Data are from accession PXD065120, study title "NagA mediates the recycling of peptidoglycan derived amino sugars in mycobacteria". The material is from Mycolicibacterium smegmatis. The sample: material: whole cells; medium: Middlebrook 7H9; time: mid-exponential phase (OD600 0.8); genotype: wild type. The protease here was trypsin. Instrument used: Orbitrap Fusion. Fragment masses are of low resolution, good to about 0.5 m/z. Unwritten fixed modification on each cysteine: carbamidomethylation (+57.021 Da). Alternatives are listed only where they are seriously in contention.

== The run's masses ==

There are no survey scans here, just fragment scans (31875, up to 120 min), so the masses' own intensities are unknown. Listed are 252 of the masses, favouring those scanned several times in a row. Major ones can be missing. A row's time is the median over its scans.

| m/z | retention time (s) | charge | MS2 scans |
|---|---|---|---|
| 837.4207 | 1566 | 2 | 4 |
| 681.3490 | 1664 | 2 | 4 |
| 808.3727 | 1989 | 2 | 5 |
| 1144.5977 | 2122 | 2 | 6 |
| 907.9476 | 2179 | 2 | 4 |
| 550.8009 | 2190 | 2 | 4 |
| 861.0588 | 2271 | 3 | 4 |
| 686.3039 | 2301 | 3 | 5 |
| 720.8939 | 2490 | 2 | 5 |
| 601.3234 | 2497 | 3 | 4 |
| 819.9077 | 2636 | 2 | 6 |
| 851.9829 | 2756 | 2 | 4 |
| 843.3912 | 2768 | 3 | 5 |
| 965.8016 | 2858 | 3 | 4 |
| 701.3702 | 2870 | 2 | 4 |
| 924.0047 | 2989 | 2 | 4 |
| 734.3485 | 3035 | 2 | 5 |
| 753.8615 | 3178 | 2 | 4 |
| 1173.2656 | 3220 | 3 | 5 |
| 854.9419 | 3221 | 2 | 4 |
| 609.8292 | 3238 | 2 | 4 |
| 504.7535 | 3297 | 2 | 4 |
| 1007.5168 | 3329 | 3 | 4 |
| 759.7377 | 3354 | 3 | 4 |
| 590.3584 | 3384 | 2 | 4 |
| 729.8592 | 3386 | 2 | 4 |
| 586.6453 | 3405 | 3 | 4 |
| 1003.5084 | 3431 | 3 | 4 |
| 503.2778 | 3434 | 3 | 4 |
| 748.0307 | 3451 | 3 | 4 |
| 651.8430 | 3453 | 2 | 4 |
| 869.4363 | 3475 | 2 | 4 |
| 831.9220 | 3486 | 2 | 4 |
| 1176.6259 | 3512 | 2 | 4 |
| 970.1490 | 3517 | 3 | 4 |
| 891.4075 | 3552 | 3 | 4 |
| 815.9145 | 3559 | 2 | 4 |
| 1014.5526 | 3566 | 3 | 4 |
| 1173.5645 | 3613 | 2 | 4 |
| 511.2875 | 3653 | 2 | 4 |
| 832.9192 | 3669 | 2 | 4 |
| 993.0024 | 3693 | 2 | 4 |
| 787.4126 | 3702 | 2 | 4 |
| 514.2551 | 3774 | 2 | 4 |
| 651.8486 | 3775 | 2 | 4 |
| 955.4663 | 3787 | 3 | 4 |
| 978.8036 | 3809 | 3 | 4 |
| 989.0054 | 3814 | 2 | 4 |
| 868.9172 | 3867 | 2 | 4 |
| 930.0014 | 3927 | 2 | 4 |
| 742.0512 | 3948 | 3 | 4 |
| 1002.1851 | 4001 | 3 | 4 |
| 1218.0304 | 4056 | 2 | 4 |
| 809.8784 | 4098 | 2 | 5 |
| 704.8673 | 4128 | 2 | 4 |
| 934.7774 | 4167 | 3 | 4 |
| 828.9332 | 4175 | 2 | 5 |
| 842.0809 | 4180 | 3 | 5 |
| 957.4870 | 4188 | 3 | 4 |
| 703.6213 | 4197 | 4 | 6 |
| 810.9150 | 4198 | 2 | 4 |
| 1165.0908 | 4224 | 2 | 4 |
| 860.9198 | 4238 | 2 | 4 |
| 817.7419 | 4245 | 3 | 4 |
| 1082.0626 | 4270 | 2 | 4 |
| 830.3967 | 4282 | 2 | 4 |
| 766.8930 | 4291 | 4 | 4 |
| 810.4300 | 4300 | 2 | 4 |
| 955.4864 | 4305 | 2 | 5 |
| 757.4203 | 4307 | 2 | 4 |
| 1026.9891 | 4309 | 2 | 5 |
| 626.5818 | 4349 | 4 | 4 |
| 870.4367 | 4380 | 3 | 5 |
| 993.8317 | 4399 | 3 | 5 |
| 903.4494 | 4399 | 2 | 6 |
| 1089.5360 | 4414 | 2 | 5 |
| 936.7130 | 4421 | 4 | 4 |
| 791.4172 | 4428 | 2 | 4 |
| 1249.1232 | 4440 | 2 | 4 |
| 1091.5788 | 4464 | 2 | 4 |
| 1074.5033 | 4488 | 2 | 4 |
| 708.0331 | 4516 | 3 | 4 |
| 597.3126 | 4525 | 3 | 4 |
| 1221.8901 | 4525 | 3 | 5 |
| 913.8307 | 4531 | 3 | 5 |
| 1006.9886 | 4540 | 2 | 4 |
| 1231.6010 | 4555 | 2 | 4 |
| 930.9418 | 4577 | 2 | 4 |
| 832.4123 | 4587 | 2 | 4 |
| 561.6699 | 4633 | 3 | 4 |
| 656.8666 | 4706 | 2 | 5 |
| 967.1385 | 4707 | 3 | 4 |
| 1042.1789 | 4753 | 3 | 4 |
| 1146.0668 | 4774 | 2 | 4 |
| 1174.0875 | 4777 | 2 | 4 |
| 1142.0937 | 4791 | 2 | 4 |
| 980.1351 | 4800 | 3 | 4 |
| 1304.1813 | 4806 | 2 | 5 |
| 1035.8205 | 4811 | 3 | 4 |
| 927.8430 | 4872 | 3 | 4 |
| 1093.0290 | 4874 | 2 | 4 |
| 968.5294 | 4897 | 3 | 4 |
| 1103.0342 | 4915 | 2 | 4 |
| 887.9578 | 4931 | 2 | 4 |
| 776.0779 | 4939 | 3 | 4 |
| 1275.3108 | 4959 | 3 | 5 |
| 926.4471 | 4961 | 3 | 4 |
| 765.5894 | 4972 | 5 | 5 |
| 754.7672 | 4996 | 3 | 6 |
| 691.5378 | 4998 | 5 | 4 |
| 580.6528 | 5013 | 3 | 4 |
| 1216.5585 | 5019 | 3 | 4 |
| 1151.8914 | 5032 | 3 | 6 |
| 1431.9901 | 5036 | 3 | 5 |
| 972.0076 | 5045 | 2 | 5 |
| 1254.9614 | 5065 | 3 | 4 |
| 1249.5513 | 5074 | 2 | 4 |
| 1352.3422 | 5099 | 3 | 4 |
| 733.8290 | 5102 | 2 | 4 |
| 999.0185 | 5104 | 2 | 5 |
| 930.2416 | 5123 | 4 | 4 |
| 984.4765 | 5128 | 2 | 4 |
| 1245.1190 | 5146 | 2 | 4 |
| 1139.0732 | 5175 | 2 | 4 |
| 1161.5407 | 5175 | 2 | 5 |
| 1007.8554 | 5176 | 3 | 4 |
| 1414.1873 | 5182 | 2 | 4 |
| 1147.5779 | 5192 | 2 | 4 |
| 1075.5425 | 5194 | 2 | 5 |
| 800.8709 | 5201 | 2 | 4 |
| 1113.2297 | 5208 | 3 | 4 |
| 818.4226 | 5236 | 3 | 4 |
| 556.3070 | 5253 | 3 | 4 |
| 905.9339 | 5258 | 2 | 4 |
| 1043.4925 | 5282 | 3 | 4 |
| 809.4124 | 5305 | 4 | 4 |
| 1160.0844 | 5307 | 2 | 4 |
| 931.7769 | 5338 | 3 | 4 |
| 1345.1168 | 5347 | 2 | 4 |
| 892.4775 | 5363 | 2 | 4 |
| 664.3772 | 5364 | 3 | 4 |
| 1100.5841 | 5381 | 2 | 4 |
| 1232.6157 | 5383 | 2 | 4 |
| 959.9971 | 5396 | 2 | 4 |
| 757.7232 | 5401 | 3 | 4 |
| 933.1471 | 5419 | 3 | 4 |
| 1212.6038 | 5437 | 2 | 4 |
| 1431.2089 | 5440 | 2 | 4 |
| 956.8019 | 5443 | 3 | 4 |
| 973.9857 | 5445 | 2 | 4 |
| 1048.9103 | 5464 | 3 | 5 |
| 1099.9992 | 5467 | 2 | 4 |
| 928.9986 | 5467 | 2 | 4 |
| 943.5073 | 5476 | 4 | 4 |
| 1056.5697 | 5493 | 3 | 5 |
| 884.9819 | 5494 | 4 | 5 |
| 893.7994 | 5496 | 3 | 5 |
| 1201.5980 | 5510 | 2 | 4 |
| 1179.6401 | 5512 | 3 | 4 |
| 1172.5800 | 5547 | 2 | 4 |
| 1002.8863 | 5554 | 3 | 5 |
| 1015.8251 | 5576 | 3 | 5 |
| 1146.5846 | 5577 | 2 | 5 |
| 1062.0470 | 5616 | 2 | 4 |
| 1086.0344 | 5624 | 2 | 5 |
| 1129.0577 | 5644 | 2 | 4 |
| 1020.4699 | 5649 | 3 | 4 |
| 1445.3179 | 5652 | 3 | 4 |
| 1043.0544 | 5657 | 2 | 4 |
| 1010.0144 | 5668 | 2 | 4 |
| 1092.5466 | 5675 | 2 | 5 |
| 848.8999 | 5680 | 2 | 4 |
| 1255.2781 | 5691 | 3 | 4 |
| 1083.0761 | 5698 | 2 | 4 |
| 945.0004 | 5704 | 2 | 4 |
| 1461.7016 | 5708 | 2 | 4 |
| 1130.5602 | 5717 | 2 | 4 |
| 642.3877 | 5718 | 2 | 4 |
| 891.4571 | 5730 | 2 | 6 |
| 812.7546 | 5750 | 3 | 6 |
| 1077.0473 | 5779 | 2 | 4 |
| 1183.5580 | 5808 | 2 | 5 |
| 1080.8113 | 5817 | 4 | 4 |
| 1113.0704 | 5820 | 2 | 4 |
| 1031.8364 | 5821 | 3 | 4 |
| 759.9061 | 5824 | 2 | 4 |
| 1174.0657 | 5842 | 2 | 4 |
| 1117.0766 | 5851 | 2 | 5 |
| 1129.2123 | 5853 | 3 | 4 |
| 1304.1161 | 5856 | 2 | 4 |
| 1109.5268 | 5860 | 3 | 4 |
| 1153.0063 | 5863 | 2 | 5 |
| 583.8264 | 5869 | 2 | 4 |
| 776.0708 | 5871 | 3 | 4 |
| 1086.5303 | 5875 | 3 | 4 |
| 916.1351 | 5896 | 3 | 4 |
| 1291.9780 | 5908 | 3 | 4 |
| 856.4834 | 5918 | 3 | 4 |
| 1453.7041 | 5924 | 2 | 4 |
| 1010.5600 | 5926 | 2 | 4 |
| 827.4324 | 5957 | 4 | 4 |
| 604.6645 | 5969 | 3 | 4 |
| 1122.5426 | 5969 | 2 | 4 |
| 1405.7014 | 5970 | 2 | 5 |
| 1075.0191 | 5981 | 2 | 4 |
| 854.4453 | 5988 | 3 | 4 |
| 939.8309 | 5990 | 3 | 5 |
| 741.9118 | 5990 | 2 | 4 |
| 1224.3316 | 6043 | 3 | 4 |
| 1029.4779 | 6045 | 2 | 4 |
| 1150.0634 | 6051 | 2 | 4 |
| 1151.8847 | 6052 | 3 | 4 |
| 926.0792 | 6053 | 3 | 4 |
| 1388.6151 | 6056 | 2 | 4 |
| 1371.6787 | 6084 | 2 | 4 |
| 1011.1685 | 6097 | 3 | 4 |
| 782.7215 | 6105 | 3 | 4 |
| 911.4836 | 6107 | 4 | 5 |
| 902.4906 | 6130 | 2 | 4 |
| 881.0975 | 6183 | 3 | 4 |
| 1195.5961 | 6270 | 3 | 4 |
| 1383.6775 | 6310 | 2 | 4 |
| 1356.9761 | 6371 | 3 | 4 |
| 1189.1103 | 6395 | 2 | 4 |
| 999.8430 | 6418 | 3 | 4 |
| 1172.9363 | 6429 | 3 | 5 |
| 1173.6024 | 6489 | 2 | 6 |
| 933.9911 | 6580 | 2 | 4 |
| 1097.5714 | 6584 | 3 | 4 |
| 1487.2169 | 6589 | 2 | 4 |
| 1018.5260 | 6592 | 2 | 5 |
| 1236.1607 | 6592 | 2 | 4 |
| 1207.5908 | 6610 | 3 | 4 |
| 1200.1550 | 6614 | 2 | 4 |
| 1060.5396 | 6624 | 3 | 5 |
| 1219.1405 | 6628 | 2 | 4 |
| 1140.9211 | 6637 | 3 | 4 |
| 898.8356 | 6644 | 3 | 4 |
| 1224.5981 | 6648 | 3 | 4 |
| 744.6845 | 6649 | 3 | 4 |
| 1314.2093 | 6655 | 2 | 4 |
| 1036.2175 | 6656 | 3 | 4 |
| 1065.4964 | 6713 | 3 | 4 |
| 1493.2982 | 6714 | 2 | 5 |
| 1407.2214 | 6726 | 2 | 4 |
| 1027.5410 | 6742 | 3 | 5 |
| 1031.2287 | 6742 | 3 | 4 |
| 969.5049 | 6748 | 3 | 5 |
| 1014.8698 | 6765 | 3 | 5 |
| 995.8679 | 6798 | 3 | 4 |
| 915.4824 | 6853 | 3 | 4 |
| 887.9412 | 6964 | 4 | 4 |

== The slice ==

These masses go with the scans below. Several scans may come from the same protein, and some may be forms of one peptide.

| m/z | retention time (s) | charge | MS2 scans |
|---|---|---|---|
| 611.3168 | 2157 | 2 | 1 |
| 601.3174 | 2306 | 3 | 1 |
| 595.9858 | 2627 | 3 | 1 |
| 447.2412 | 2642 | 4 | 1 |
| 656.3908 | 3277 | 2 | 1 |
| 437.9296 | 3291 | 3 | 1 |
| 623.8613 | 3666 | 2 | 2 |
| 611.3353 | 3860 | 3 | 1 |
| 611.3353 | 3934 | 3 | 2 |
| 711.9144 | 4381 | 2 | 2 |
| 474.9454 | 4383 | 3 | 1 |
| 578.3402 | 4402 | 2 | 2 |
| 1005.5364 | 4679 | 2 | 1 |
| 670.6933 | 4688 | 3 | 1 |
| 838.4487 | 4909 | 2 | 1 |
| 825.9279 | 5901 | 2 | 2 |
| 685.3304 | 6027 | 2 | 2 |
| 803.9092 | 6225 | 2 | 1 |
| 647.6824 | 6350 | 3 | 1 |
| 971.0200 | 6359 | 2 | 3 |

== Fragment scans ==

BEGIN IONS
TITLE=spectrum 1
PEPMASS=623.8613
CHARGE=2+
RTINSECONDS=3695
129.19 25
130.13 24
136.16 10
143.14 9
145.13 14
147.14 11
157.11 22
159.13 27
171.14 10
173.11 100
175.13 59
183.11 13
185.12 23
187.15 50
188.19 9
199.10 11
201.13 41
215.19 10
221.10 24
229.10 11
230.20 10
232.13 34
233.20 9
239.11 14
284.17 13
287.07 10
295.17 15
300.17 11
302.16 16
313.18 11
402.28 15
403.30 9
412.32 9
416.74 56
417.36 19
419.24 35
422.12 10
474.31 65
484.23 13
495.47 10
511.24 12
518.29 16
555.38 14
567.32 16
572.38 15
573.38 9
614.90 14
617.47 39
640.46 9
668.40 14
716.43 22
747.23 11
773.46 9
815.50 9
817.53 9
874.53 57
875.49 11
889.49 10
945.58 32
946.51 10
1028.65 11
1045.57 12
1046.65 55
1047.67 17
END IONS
Ion assignments: 175.13 y1; 419.24 y3; 518.29 y4; 617.47 y5; 716.43 y6; 817.53 y7; 874.53 y8; 945.58 y9; 1046.65 y10; 201.13 b2; 302.16 b3; 157.11 y1-H2O; 183.11 b2-H2O; 284.17 b3-H2O; 412.32 b5-H2O; 173.11 a2; 402.28 a5; 614.90 precursor-H2O++; 875.49 y8 isotope; 946.51 y9 isotope; 1047.67 y10 isotope
Putative IDs:
- TVTAGTVVVPFR | near certain, 99%
From: 3-isopropylmalate dehydratase small subunit (leuD, A0QUZ0)

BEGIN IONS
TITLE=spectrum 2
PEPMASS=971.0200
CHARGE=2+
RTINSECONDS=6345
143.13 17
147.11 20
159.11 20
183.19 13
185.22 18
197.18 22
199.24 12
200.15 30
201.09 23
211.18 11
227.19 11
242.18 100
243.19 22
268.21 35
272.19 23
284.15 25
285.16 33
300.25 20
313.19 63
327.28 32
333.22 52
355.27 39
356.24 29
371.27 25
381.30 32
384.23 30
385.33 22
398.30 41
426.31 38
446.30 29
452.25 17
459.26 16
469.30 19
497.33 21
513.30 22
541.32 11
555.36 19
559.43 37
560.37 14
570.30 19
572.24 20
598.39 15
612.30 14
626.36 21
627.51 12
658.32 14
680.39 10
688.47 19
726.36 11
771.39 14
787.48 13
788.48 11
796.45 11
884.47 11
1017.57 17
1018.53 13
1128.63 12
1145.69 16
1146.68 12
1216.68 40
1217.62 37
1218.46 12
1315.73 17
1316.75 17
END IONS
Ion assignments: 147.11 y1; 333.22 y2; 446.30 y3; 559.43 y4; 688.47 y5; 787.48 y6; 1017.57 y8; 1145.69 y9; 1216.68 y10; 1315.73 y11; 658.32 y11++; 242.18 b3; 355.27 b4; 426.31 b5; 497.33 b6; 626.36 b7; 796.45 b9; 541.32 y4-H2O; 884.47 y7-H2O; 1128.63 y9-NH3; 327.28 a4; 398.30 a5; 469.30 a6; 598.39 a7; 159.11 immonium W; 560.37 y4 isotope; 1018.53 y8 isotope; 1146.68 y9 isotope; 1217.62 y10 isotope; 1316.75 y11 isotope
Putative IDs:
- AGLLAAEVAQDDVELLWK | near certain, 99%
From: 3-isopropylmalate dehydratase small subunit (leuD, A0QUZ0)

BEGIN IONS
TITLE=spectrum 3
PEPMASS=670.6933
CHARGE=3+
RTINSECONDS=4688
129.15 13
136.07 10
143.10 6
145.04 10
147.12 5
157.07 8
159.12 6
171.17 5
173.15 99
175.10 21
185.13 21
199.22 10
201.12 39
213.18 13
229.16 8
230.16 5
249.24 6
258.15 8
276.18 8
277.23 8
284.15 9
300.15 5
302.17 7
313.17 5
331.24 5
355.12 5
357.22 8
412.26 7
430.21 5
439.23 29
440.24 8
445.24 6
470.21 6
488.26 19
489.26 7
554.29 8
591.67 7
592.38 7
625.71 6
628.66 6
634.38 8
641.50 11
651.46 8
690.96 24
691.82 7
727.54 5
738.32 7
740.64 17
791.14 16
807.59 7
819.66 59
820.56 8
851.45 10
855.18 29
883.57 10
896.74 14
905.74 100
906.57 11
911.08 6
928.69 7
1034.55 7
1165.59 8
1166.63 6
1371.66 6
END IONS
Against scan 1, the neutral mass is about 763.35 Da heavier. The peaks in common include scan 1's b2, b3 and y1.
Ion assignments: 175.10 y1; 276.18 y2; 439.23 y3; 554.29 y4; 591.67 y9++; 641.50 y10++; 690.96 y11++; 740.64 y12++; 791.14 y13++; 819.66 y14++; 855.18 y15++; 905.74 y16++; 201.12 b2; 302.17 b3; 430.21 b5; 157.07 y1-H2O; 258.15 y2-H2O; 1165.59 y9-NH3; 896.74 y16-H2O++; 284.15 b3-H2O; 355.12 b4-H2O; 412.26 b5-H2O; 173.15 a2; 136.07 immonium Y; 440.24 y3 isotope; 1166.63 y9-NH3 isotope
Putative IDs:
- TVTAGTVVVPFRIDDYTR | near certain, 99%
From: 3-isopropylmalate dehydratase small subunit (leuD, A0QUZ0)

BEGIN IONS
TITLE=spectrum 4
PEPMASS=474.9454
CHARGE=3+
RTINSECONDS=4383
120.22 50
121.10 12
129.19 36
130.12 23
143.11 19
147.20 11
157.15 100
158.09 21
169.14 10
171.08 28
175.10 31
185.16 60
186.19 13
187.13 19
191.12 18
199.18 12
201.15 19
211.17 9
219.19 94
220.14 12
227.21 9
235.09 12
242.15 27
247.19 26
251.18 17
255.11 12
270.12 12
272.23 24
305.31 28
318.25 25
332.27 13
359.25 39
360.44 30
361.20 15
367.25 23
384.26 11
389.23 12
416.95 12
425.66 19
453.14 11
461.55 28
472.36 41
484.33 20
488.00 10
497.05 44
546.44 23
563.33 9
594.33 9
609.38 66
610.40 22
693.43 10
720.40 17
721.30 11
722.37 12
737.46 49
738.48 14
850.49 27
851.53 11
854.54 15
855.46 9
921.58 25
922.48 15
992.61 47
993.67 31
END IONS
Ion assignments: 175.10 y1; 272.23 y2; 359.25 y3; 472.36 y4; 609.38 y5; 305.31 y5++; 737.46 y6; 850.49 y7; 921.58 y8; 461.55 y8++; 992.61 y9; 497.05 y9++; 546.44 y10++; 185.16 b2; 332.27 b3; 720.40 y6-NH3; 484.33 b5-H2O; 157.15 a2 or y1-H2O; 120.22 immonium F; 610.40 y5 isotope; 721.30 y6-NH3 isotope; 738.48 y6 isotope; 851.53 y7 isotope; 922.48 y8 isotope; 993.67 y9 isotope
Putative IDs:
- LAFVAALQHLSPR | near certain, 99%
From: RNA polymerase sigma factor (sigG, I7FCQ7)

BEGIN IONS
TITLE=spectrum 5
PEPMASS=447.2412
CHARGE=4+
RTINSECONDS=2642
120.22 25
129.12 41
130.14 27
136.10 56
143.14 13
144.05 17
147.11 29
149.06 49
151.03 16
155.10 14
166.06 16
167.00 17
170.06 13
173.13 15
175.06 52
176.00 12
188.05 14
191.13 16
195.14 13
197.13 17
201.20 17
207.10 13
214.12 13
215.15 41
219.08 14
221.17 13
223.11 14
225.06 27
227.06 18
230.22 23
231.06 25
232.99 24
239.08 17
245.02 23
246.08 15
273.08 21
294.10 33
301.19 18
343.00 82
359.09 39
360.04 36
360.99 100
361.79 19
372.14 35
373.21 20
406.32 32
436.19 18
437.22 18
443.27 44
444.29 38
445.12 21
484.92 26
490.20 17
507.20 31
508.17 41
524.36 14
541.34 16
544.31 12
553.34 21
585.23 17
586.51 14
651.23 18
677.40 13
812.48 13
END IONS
Ion assignments: 175.06 y1; 541.34 y4; 484.92 y9++; 553.34 y10++; 524.36 y4-NH3; 120.22 immonium F
Putative IDs:
- MEAFTTHTGIGVPLRR | near certain, 98%
From: 3-isopropylmalate dehydratase small subunit (leuD, A0QUZ0)

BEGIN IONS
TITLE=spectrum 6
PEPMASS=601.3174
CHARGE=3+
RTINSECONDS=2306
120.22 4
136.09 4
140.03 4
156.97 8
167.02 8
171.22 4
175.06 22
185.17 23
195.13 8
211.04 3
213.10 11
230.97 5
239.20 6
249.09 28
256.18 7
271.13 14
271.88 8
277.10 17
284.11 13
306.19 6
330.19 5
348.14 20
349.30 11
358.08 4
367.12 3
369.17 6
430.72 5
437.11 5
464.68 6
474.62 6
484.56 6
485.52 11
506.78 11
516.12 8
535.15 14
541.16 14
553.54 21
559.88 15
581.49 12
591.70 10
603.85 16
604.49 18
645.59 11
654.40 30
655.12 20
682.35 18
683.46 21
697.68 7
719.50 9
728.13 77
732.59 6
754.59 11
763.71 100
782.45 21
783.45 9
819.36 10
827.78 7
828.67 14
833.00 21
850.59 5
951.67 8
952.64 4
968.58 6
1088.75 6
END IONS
Ion assignments: 175.06 y1; 541.16 y4; 271.13 y4++; 968.58 y9; 603.85 y11++; 654.40 y12++; 728.13 y13++; 763.71 y14++; 277.10 b2; 348.14 b3; 850.59 y8-NH3; 645.59 y12-H2O++; 754.59 y14-H2O++; 330.19 b3-H2O; 249.09 a2; 553.54 y10++ or b10++
Putative IDs:
- M[Oxidation]EAFTTHTGIGVPLRR | near certain, 99%
From: 3-isopropylmalate dehydratase small subunit (leuD, A0QUZ0)

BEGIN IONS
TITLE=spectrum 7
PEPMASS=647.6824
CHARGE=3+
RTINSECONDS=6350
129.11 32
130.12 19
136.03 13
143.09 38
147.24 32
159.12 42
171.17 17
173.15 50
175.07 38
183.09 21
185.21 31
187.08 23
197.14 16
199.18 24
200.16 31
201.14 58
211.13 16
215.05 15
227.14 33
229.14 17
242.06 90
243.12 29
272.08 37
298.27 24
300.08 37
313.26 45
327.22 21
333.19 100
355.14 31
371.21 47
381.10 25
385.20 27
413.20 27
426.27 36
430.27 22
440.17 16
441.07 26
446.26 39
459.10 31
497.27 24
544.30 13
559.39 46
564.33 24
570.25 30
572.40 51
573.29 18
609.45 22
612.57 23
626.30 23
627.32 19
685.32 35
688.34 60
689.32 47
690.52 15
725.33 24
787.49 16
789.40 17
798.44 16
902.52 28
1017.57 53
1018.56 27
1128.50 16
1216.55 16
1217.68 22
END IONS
Same neutral mass as scan 2, at another charge and at about the same time. Recurring here: that scan's y1, y2, y3, y4, y5, y6, y8 and y10.
Ion assignments: 147.24 y1; 333.19 y2; 446.26 y3; 559.39 y4; 688.34 y5; 787.49 y6; 902.52 y7; 1017.57 y8; 1216.55 y10; 129.11 b2; 242.06 b3; 355.14 b4; 426.27 b5; 497.27 b6; 626.30 b7; 725.33 b8; 564.33 y9-H2O++; 327.22 a4; 159.12 immonium W; 1018.56 y8 isotope
Putative IDs:
- AGLLAAEVAQDDVELLWK | near certain, 99%
From: 3-isopropylmalate dehydratase small subunit (leuD, A0QUZ0)

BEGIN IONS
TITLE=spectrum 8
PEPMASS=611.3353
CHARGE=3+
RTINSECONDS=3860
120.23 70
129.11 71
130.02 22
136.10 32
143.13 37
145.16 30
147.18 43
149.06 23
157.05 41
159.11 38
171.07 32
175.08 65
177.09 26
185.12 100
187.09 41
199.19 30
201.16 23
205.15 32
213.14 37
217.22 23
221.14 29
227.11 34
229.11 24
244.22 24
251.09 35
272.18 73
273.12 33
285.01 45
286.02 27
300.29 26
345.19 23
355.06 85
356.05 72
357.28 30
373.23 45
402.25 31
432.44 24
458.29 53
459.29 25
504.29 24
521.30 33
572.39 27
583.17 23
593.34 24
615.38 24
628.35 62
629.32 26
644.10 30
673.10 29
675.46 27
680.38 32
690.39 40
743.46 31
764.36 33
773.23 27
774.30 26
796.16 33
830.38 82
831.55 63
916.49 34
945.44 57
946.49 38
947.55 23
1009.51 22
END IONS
Ion assignments: 147.18 y1; 593.34 y5; 690.39 y6; 244.22 b2; 229.11 b4++; 504.29 y4-H2O; 129.11 a1 or y1-H2O; 916.49 b8 or y8; 136.10 immonium Y
Putative IDs:
- RSNVDTDQIIPAVYLK | near certain, 99%
From: 3-isopropylmalate dehydratase small subunit (leuD, A0QUZ0)

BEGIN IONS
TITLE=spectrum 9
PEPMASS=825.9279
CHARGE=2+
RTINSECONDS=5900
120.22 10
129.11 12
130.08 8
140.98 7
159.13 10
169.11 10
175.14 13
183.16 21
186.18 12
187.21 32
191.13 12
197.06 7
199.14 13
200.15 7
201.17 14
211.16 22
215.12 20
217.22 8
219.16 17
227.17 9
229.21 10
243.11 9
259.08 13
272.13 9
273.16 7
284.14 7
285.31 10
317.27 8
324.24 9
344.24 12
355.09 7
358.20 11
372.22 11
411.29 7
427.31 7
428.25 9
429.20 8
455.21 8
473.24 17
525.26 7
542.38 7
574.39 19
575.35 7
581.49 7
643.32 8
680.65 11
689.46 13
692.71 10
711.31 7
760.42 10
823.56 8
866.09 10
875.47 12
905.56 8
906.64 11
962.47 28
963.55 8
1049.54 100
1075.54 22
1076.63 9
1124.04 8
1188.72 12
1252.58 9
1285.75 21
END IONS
Ion assignments: 175.14 y1; 317.27 y3; 574.39 y6; 760.42 y8; 875.47 y9; 962.47 y10; 1075.54 y11; 1188.72 y12; 1285.75 y13; 643.32 y13++; 219.16 b2; 229.21 y2-NH3; 201.17 b2-H2O; 191.13 a2; 1049.54 a10; 689.46 b6 or y7; 575.35 y6 isotope; 963.55 y10 isotope; 1076.63 y11 isotope
Putative IDs:
- FAFPLLSDADGTVAAR | near certain, 99%
From: thioredoxin-dependent peroxiredoxin (MSMEG_3216, A0QX92)

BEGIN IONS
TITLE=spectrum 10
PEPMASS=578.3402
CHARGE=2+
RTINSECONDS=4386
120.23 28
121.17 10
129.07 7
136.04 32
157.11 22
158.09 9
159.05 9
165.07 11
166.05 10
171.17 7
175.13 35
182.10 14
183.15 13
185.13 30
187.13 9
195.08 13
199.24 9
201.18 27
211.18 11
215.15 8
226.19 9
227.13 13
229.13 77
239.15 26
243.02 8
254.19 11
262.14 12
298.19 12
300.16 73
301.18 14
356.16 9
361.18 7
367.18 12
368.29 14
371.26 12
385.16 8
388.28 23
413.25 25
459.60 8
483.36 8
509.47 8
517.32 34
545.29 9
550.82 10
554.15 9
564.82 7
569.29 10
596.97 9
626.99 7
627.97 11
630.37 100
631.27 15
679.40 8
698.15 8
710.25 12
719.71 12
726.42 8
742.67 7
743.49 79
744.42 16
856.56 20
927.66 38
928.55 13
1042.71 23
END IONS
Ion assignments: 175.13 y1; 388.28 y3; 517.32 y4; 630.37 y5; 743.49 y6; 856.56 y7; 927.66 y8; 1042.71 y9; 229.13 b2; 300.16 b3; 413.25 b4; 157.11 y1-H2O; 371.26 y3-NH3; 726.42 y6-NH3; 211.18 b2-H2O; 201.18 a2; 569.29 precursor-H2O++; 631.27 y5 isotope; 744.42 y6 isotope; 928.55 y8 isotope
Putative IDs:
- IDALLLEVNR | near certain, 99%
From: DUF3090 domain-containing protein (MSMEI_4094, I7G4K0)

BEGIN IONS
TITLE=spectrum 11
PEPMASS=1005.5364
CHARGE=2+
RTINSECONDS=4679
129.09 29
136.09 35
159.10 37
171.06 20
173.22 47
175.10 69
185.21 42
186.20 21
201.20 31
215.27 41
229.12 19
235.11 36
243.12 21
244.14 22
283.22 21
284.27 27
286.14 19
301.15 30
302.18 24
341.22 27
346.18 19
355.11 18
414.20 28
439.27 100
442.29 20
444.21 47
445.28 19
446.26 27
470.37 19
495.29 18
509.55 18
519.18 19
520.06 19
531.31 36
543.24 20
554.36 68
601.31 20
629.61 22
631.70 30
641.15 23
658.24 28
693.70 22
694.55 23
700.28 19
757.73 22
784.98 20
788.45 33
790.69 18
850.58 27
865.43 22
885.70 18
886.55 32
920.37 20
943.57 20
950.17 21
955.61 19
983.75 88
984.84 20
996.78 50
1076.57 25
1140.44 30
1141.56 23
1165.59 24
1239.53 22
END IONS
The same neutral mass as scan 3, at another charge and at about the same time. Recurring here: that scan's b2, b3, y1, y3 and y4.
Ion assignments: 175.10 y1; 439.27 y3; 554.36 y4; 201.20 b2; 302.18 b3; 531.31 b6; 1165.59 y9-NH3; 284.27 b3-H2O; 173.22 a2; 996.78 precursor-H2O++; 136.09 immonium Y
Putative IDs:
- TVTAGTVVVPFRIDDYTR | very likely, 90%
From: 3-isopropylmalate dehydratase small subunit (leuD, A0QUZ0)

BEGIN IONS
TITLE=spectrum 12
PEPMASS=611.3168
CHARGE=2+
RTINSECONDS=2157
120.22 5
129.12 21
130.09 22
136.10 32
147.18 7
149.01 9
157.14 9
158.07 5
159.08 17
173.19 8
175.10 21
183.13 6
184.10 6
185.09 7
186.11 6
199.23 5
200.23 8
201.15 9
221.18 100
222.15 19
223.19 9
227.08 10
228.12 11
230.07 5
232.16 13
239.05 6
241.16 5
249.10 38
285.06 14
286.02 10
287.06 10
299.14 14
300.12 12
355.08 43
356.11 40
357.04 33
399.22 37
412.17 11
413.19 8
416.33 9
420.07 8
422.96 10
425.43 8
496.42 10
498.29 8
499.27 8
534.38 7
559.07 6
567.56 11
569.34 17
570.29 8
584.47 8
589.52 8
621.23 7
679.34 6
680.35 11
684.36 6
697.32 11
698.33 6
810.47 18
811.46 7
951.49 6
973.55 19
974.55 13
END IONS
Ion assignments: 147.18 y1; 399.22 y3; 498.29 y4; 569.34 y5; 697.32 y6; 810.47 y7; 973.55 y8; 249.10 b2; 412.17 b3; 129.12 y1-H2O; 130.09 y1-NH3; 679.34 y6-H2O; 680.35 y6-NH3; 232.16 b2-NH3; 221.18 a2; 120.22 immonium F; 136.10 immonium Y; 570.29 y5 isotope; 698.33 y6 isotope; 811.46 y7 isotope; 974.55 y8 isotope
Putative IDs:
- TFYLQAVHDK | near certain, 99%
From: DUF3090 domain-containing protein (MSMEI_4094, I7G4K0)

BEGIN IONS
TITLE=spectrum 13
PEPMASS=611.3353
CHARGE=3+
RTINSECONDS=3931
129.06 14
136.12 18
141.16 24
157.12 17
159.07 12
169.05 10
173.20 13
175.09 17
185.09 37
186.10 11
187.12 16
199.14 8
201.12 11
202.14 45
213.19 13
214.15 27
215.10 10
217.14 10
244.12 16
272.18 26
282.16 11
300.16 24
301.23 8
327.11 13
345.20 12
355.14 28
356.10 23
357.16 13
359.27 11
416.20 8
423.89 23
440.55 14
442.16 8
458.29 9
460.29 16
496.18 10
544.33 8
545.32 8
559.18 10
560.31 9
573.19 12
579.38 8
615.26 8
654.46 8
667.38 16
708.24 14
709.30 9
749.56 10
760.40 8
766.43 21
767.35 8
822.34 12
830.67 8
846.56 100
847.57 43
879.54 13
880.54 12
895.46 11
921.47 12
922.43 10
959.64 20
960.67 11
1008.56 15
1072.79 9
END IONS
Ion assignments: 175.09 y1; 579.38 y4; 749.56 y6; 846.56 y7; 423.89 y7++; 959.64 y8; 1072.79 y9; 766.43 y13++; 202.14 b2; 760.40 b7; 157.12 y1-H2O; 185.09 b2-NH3; 615.26 b6-NH3; 416.20 b4 or y3; 136.12 immonium Y; 847.57 y7 isotope; 960.67 y8 isotope
Putative IDs:
- SNVDTDQIIPAVYLKR | near certain, 99%
From: 3-isopropylmalate dehydratase small subunit (leuD, A0QUZ0)

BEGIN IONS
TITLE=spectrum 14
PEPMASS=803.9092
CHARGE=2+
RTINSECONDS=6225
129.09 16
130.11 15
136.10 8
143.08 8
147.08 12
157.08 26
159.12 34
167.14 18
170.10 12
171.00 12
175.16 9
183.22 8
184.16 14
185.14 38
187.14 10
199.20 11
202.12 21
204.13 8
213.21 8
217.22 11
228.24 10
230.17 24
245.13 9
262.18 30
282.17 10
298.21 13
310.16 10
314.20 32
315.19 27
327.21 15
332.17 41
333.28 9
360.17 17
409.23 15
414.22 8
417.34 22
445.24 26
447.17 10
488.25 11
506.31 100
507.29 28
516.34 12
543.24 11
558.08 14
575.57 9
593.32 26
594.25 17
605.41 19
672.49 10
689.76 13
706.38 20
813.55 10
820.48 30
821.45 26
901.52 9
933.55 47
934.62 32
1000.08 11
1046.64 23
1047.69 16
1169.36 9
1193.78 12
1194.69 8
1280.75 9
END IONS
Ion assignments: 147.08 y1; 262.18 y2; 409.23 y3; 506.31 y4; 593.32 y5; 706.38 y6; 820.48 y7; 933.55 y8; 1046.64 y9; 1193.78 y10; 1280.75 y11; 230.17 b2; 327.21 b3; 414.22 b4; 901.52 b8; 129.09 y1-H2O; 245.13 y2-NH3; 488.25 y4-H2O; 310.16 b3-NH3; 543.24 b5-H2O; 202.12 a2; 507.29 y4 isotope; 934.62 y8 isotope; 1047.69 y9 isotope; 1194.69 y10 isotope
Putative IDs:
- NDPSFILNLSPFDK | near certain, 99%
From: 3-isopropylmalate dehydratase small subunit (leuD, A0QUZ0)

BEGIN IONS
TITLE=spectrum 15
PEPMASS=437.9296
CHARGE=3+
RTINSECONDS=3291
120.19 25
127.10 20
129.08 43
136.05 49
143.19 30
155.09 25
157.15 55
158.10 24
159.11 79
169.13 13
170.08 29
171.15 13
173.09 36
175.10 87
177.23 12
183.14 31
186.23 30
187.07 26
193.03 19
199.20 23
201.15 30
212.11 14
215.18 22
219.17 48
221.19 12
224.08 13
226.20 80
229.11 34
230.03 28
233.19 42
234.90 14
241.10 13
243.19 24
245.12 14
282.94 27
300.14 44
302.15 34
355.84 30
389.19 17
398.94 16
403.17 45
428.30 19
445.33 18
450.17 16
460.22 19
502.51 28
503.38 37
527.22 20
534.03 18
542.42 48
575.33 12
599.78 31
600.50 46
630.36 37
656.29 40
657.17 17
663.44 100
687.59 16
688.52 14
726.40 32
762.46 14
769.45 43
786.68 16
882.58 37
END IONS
Relative to scan 10, this peptide measures about 156.10 Da heavier. The peaks in common include scan 10's b2, b3 and y1.
Ion assignments: 175.10 y1; 445.33 y3; 450.17 y7++; 542.42 y9++; 599.78 y10++; 229.11 b2; 300.14 b3; 157.15 y1-H2O; 428.30 y3-NH3; 527.22 y4-NH3; 201.15 a2
Putative IDs:
- IDALLLEVNRR | near certain, 99%
From: DUF3090 domain-containing protein (MSMEI_4094, I7G4K0)

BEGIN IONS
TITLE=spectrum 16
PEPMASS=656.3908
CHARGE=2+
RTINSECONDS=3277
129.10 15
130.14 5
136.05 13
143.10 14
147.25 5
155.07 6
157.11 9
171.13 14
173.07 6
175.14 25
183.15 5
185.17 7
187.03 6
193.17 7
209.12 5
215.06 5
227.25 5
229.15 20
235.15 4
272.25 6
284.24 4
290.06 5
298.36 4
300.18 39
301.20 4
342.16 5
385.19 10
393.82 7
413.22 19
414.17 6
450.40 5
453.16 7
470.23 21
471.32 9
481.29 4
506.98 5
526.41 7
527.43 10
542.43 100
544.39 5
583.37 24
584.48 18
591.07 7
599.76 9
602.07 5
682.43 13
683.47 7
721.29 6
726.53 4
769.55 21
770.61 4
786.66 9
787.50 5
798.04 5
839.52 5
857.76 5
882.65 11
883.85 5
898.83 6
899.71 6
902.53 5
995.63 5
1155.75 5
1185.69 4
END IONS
Same neutral mass as scan 15, at another charge and at about the same time. The peaks in common include that scan's b2, b3, y1, y7++, y9++ and y10++.
Ion assignments: 175.14 y1; 544.39 y4; 786.66 y6; 393.82 y6++; 899.71 y7; 450.40 y7++; 506.98 y8++; 542.43 y9++; 599.76 y10++; 229.15 b2; 300.18 b3; 413.22 b4; 157.11 y1-H2O; 995.63 y8-NH3; 272.25 a3; 839.52 a8; 414.17 b4 isotope; 787.50 y6 isotope
Putative IDs:
- IDALLLEVNRR | near certain, 99%
From: DUF3090 domain-containing protein (MSMEI_4094, I7G4K0)

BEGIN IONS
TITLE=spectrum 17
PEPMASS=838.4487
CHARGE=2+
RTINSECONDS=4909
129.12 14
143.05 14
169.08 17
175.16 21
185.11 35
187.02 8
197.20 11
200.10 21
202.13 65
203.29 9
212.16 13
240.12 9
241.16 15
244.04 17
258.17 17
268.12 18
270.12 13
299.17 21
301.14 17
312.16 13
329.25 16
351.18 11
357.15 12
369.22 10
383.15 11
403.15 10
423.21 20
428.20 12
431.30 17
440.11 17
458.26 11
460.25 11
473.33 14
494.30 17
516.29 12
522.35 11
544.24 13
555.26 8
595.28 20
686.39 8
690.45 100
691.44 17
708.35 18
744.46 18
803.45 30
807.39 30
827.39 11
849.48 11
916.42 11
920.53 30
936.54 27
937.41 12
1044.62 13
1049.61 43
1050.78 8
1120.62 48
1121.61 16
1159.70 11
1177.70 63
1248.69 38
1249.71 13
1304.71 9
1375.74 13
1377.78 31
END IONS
Against scan 13, the neutral mass is about 156.10 Da lighter. Shared peaks include that scan's b2. Moved by the same mass: scan 13's y4 to 423.21 (y3 here), y7 to 690.45 (y6 here), y8 to 803.45 (y7 here).
Ion assignments: 423.21 y3; 522.35 y4; 690.45 y6; 803.45 y7; 1044.62 y9; 1159.70 y10; 1375.74 y12; 202.13 b2; 301.14 b3; 129.12 y1-H2O; 185.11 b2-NH3; 691.44 y6 isotope
Putative IDs:
- SNVDTDQIIPAVYLK | near certain, 99%
From: 3-isopropylmalate dehydratase small subunit (leuD, A0QUZ0)

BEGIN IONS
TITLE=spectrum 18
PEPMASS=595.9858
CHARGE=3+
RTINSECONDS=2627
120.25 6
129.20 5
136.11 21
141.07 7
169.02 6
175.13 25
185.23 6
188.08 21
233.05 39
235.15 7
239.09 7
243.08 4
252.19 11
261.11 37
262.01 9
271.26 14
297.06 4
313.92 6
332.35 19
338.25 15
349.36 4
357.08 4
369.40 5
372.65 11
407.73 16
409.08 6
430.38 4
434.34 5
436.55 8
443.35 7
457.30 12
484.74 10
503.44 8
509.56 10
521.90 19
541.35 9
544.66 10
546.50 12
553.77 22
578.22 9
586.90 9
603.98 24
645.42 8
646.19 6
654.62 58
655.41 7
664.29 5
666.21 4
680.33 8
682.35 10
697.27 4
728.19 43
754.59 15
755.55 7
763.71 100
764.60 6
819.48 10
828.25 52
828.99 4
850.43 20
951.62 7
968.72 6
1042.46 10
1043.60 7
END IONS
Same neutral mass as scan 5, in a different charge state and at about the same time. Recurring here: that scan's y1, y4, y9++ and y10++.
Ion assignments: 175.13 y1; 541.35 y4; 271.26 y4++; 697.27 y6; 349.36 y6++; 434.34 y8++; 968.72 y9; 484.74 y9++; 553.77 y10++; 369.40 y10+++; 603.98 y11++; 654.62 y12++; 728.19 y13++; 763.71 y14++; 509.56 y14+++; 828.25 y15++; 261.11 b2; 951.62 y9-NH3; 645.42 y12-H2O++; 754.59 y14-H2O++; 243.08 b2-H2O; 233.05 a2; 120.25 immonium F
Putative IDs:
- MEAFTTHTGIGVPLRR | near certain, 99%
From: 3-isopropylmalate dehydratase small subunit (leuD, A0QUZ0)

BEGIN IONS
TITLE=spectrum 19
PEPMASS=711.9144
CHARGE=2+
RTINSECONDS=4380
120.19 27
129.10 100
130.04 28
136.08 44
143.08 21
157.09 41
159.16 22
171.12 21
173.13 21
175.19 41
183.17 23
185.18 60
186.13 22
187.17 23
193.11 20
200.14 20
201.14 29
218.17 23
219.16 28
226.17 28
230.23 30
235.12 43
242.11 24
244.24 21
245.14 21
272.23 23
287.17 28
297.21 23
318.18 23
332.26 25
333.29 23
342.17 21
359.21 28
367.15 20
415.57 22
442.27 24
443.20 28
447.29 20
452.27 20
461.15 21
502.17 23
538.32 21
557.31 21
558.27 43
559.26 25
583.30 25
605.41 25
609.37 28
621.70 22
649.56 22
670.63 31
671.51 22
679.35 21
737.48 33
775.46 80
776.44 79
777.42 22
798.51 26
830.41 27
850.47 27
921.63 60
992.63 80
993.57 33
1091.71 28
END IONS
The same neutral mass as scan 4, in a different charge state and at about the same time. Recurring here: that scan's y1, y2, y3, y5, y6, y7, y8 and y9.
Ion assignments: 175.19 y1; 272.23 y2; 359.21 y3; 609.37 y5; 737.48 y6; 850.47 y7; 921.63 y8; 992.63 y9; 1091.71 y10; 185.18 b2; 332.26 b3; 157.09 a2 or y1-H2O; 120.19 immonium F; 993.57 y9 isotope
Putative IDs:
- LAFVAALQHLSPR | near certain, 99%
From: RNA polymerase sigma factor (sigG, I7FCQ7)

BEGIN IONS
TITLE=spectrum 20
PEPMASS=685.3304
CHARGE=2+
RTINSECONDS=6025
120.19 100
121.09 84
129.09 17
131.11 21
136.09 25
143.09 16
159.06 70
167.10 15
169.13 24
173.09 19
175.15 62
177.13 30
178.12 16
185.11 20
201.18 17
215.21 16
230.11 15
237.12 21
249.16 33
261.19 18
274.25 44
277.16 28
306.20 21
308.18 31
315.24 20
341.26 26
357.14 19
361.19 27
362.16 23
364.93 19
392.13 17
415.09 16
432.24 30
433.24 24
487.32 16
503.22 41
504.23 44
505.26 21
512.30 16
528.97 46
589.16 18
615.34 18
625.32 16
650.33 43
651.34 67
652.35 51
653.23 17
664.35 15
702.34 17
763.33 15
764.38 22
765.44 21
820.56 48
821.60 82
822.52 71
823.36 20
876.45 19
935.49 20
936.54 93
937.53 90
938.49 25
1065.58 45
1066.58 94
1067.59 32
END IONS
Ion assignments: 175.15 y1; 361.19 y2; 432.24 y3; 503.22 y4; 650.33 y5; 763.33 y6; 820.56 y7; 935.49 y8; 306.20 b3; 589.16 b6-H2O; 702.34 b7-H2O; 131.11 a2; 120.19 immonium F
Putative IDs:
- TGFEDGLFAAWR | near certain, 99%
From: 3-isopropylmalate dehydratase small subunit (leuD, A0QUZ0)

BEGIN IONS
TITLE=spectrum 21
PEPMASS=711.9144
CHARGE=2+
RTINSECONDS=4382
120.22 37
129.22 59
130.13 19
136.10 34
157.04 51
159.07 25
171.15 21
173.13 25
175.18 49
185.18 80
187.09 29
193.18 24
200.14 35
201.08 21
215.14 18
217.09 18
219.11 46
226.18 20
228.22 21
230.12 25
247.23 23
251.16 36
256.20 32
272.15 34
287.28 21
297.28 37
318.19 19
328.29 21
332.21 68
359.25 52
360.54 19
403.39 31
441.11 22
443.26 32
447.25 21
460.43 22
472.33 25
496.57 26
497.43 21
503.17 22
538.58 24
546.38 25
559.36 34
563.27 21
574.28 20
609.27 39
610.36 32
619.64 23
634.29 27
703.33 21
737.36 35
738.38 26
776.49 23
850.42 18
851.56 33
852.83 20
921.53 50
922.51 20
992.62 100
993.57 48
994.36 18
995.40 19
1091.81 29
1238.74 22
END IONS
Same precursor as scan 19 and at about the same time. Recurring here: scan 19's y1, y2, y3, y5, y6, y7, y8 and y9.
Ion assignments: 175.18 y1; 272.15 y2; 359.25 y3; 472.33 y4; 609.27 y5; 737.36 y6; 850.42 y7; 921.53 y8; 992.62 y9; 546.38 y10++; 1238.74 y11; 185.18 b2; 332.21 b3; 157.04 a2 or y1-H2O; 120.22 immonium F; 922.51 y8 isotope; 993.57 y9 isotope
Putative IDs:
- LAFVAALQHLSPR | near certain, 99%
From: RNA polymerase sigma factor (sigG, I7FCQ7)

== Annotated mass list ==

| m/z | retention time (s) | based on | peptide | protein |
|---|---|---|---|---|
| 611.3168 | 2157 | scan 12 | TFYLQAVHDK | DUF3090 domain-containing protein (I7G4K0) |
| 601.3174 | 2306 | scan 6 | M[Oxidation]EAFTTHTGIGVPLRR | leuD |
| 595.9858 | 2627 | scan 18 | MEAFTTHTGIGVPLRR | leuD |
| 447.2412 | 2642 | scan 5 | MEAFTTHTGIGVPLRR | leuD |
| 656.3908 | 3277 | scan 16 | IDALLLEVNRR | DUF3090 domain-containing protein (I7G4K0) |
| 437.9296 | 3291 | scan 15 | IDALLLEVNRR | DUF3090 domain-containing protein (I7G4K0) |
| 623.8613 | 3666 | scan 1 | TVTAGTVVVPFR | leuD |
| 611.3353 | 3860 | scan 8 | RSNVDTDQIIPAVYLK | leuD |
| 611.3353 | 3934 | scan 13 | SNVDTDQIIPAVYLKR | leuD |
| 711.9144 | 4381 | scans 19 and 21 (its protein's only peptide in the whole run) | LAFVAALQHLSPR | sigG (rests on one peptide) |
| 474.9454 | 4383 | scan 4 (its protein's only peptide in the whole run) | LAFVAALQHLSPR | sigG (rests on one peptide) |
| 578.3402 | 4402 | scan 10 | IDALLLEVNR | DUF3090 domain-containing protein (I7G4K0) |
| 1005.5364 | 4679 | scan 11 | TVTAGTVVVPFRIDDYTR | leuD |
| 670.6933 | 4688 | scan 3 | TVTAGTVVVPFRIDDYTR | leuD |
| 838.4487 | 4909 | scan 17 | SNVDTDQIIPAVYLK | leuD |
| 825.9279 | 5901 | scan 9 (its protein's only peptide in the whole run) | FAFPLLSDADGTVAAR | thioredoxin-dependent peroxiredoxin (A0QX92) (rests on one peptide) |
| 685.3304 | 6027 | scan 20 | TGFEDGLFAAWR | leuD |
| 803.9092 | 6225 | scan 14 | NDPSFILNLSPFDK | leuD |
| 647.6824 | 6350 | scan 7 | AGLLAAEVAQDDVELLWK | leuD |
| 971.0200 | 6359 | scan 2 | AGLLAAEVAQDDVELLWK | leuD |

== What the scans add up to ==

- Scans 1, 2, 3, 5, 6, 7, 8, 11, 13, 14, 17, 18 and 20: 9 peptides of 3-isopropylmalate dehydratase small subunit (leuD, A0QUZ0). These scans cover residues 1-32, 36-61, 108-125 and 143-160 of its 197 residues.
- Scans 10, 12, 15 and 16: 3 peptides of DUF3090 domain-containing protein (MSMEI_4094, I7G4K0). These scans cover residues 26-35 and 54-64 of its 195 residues.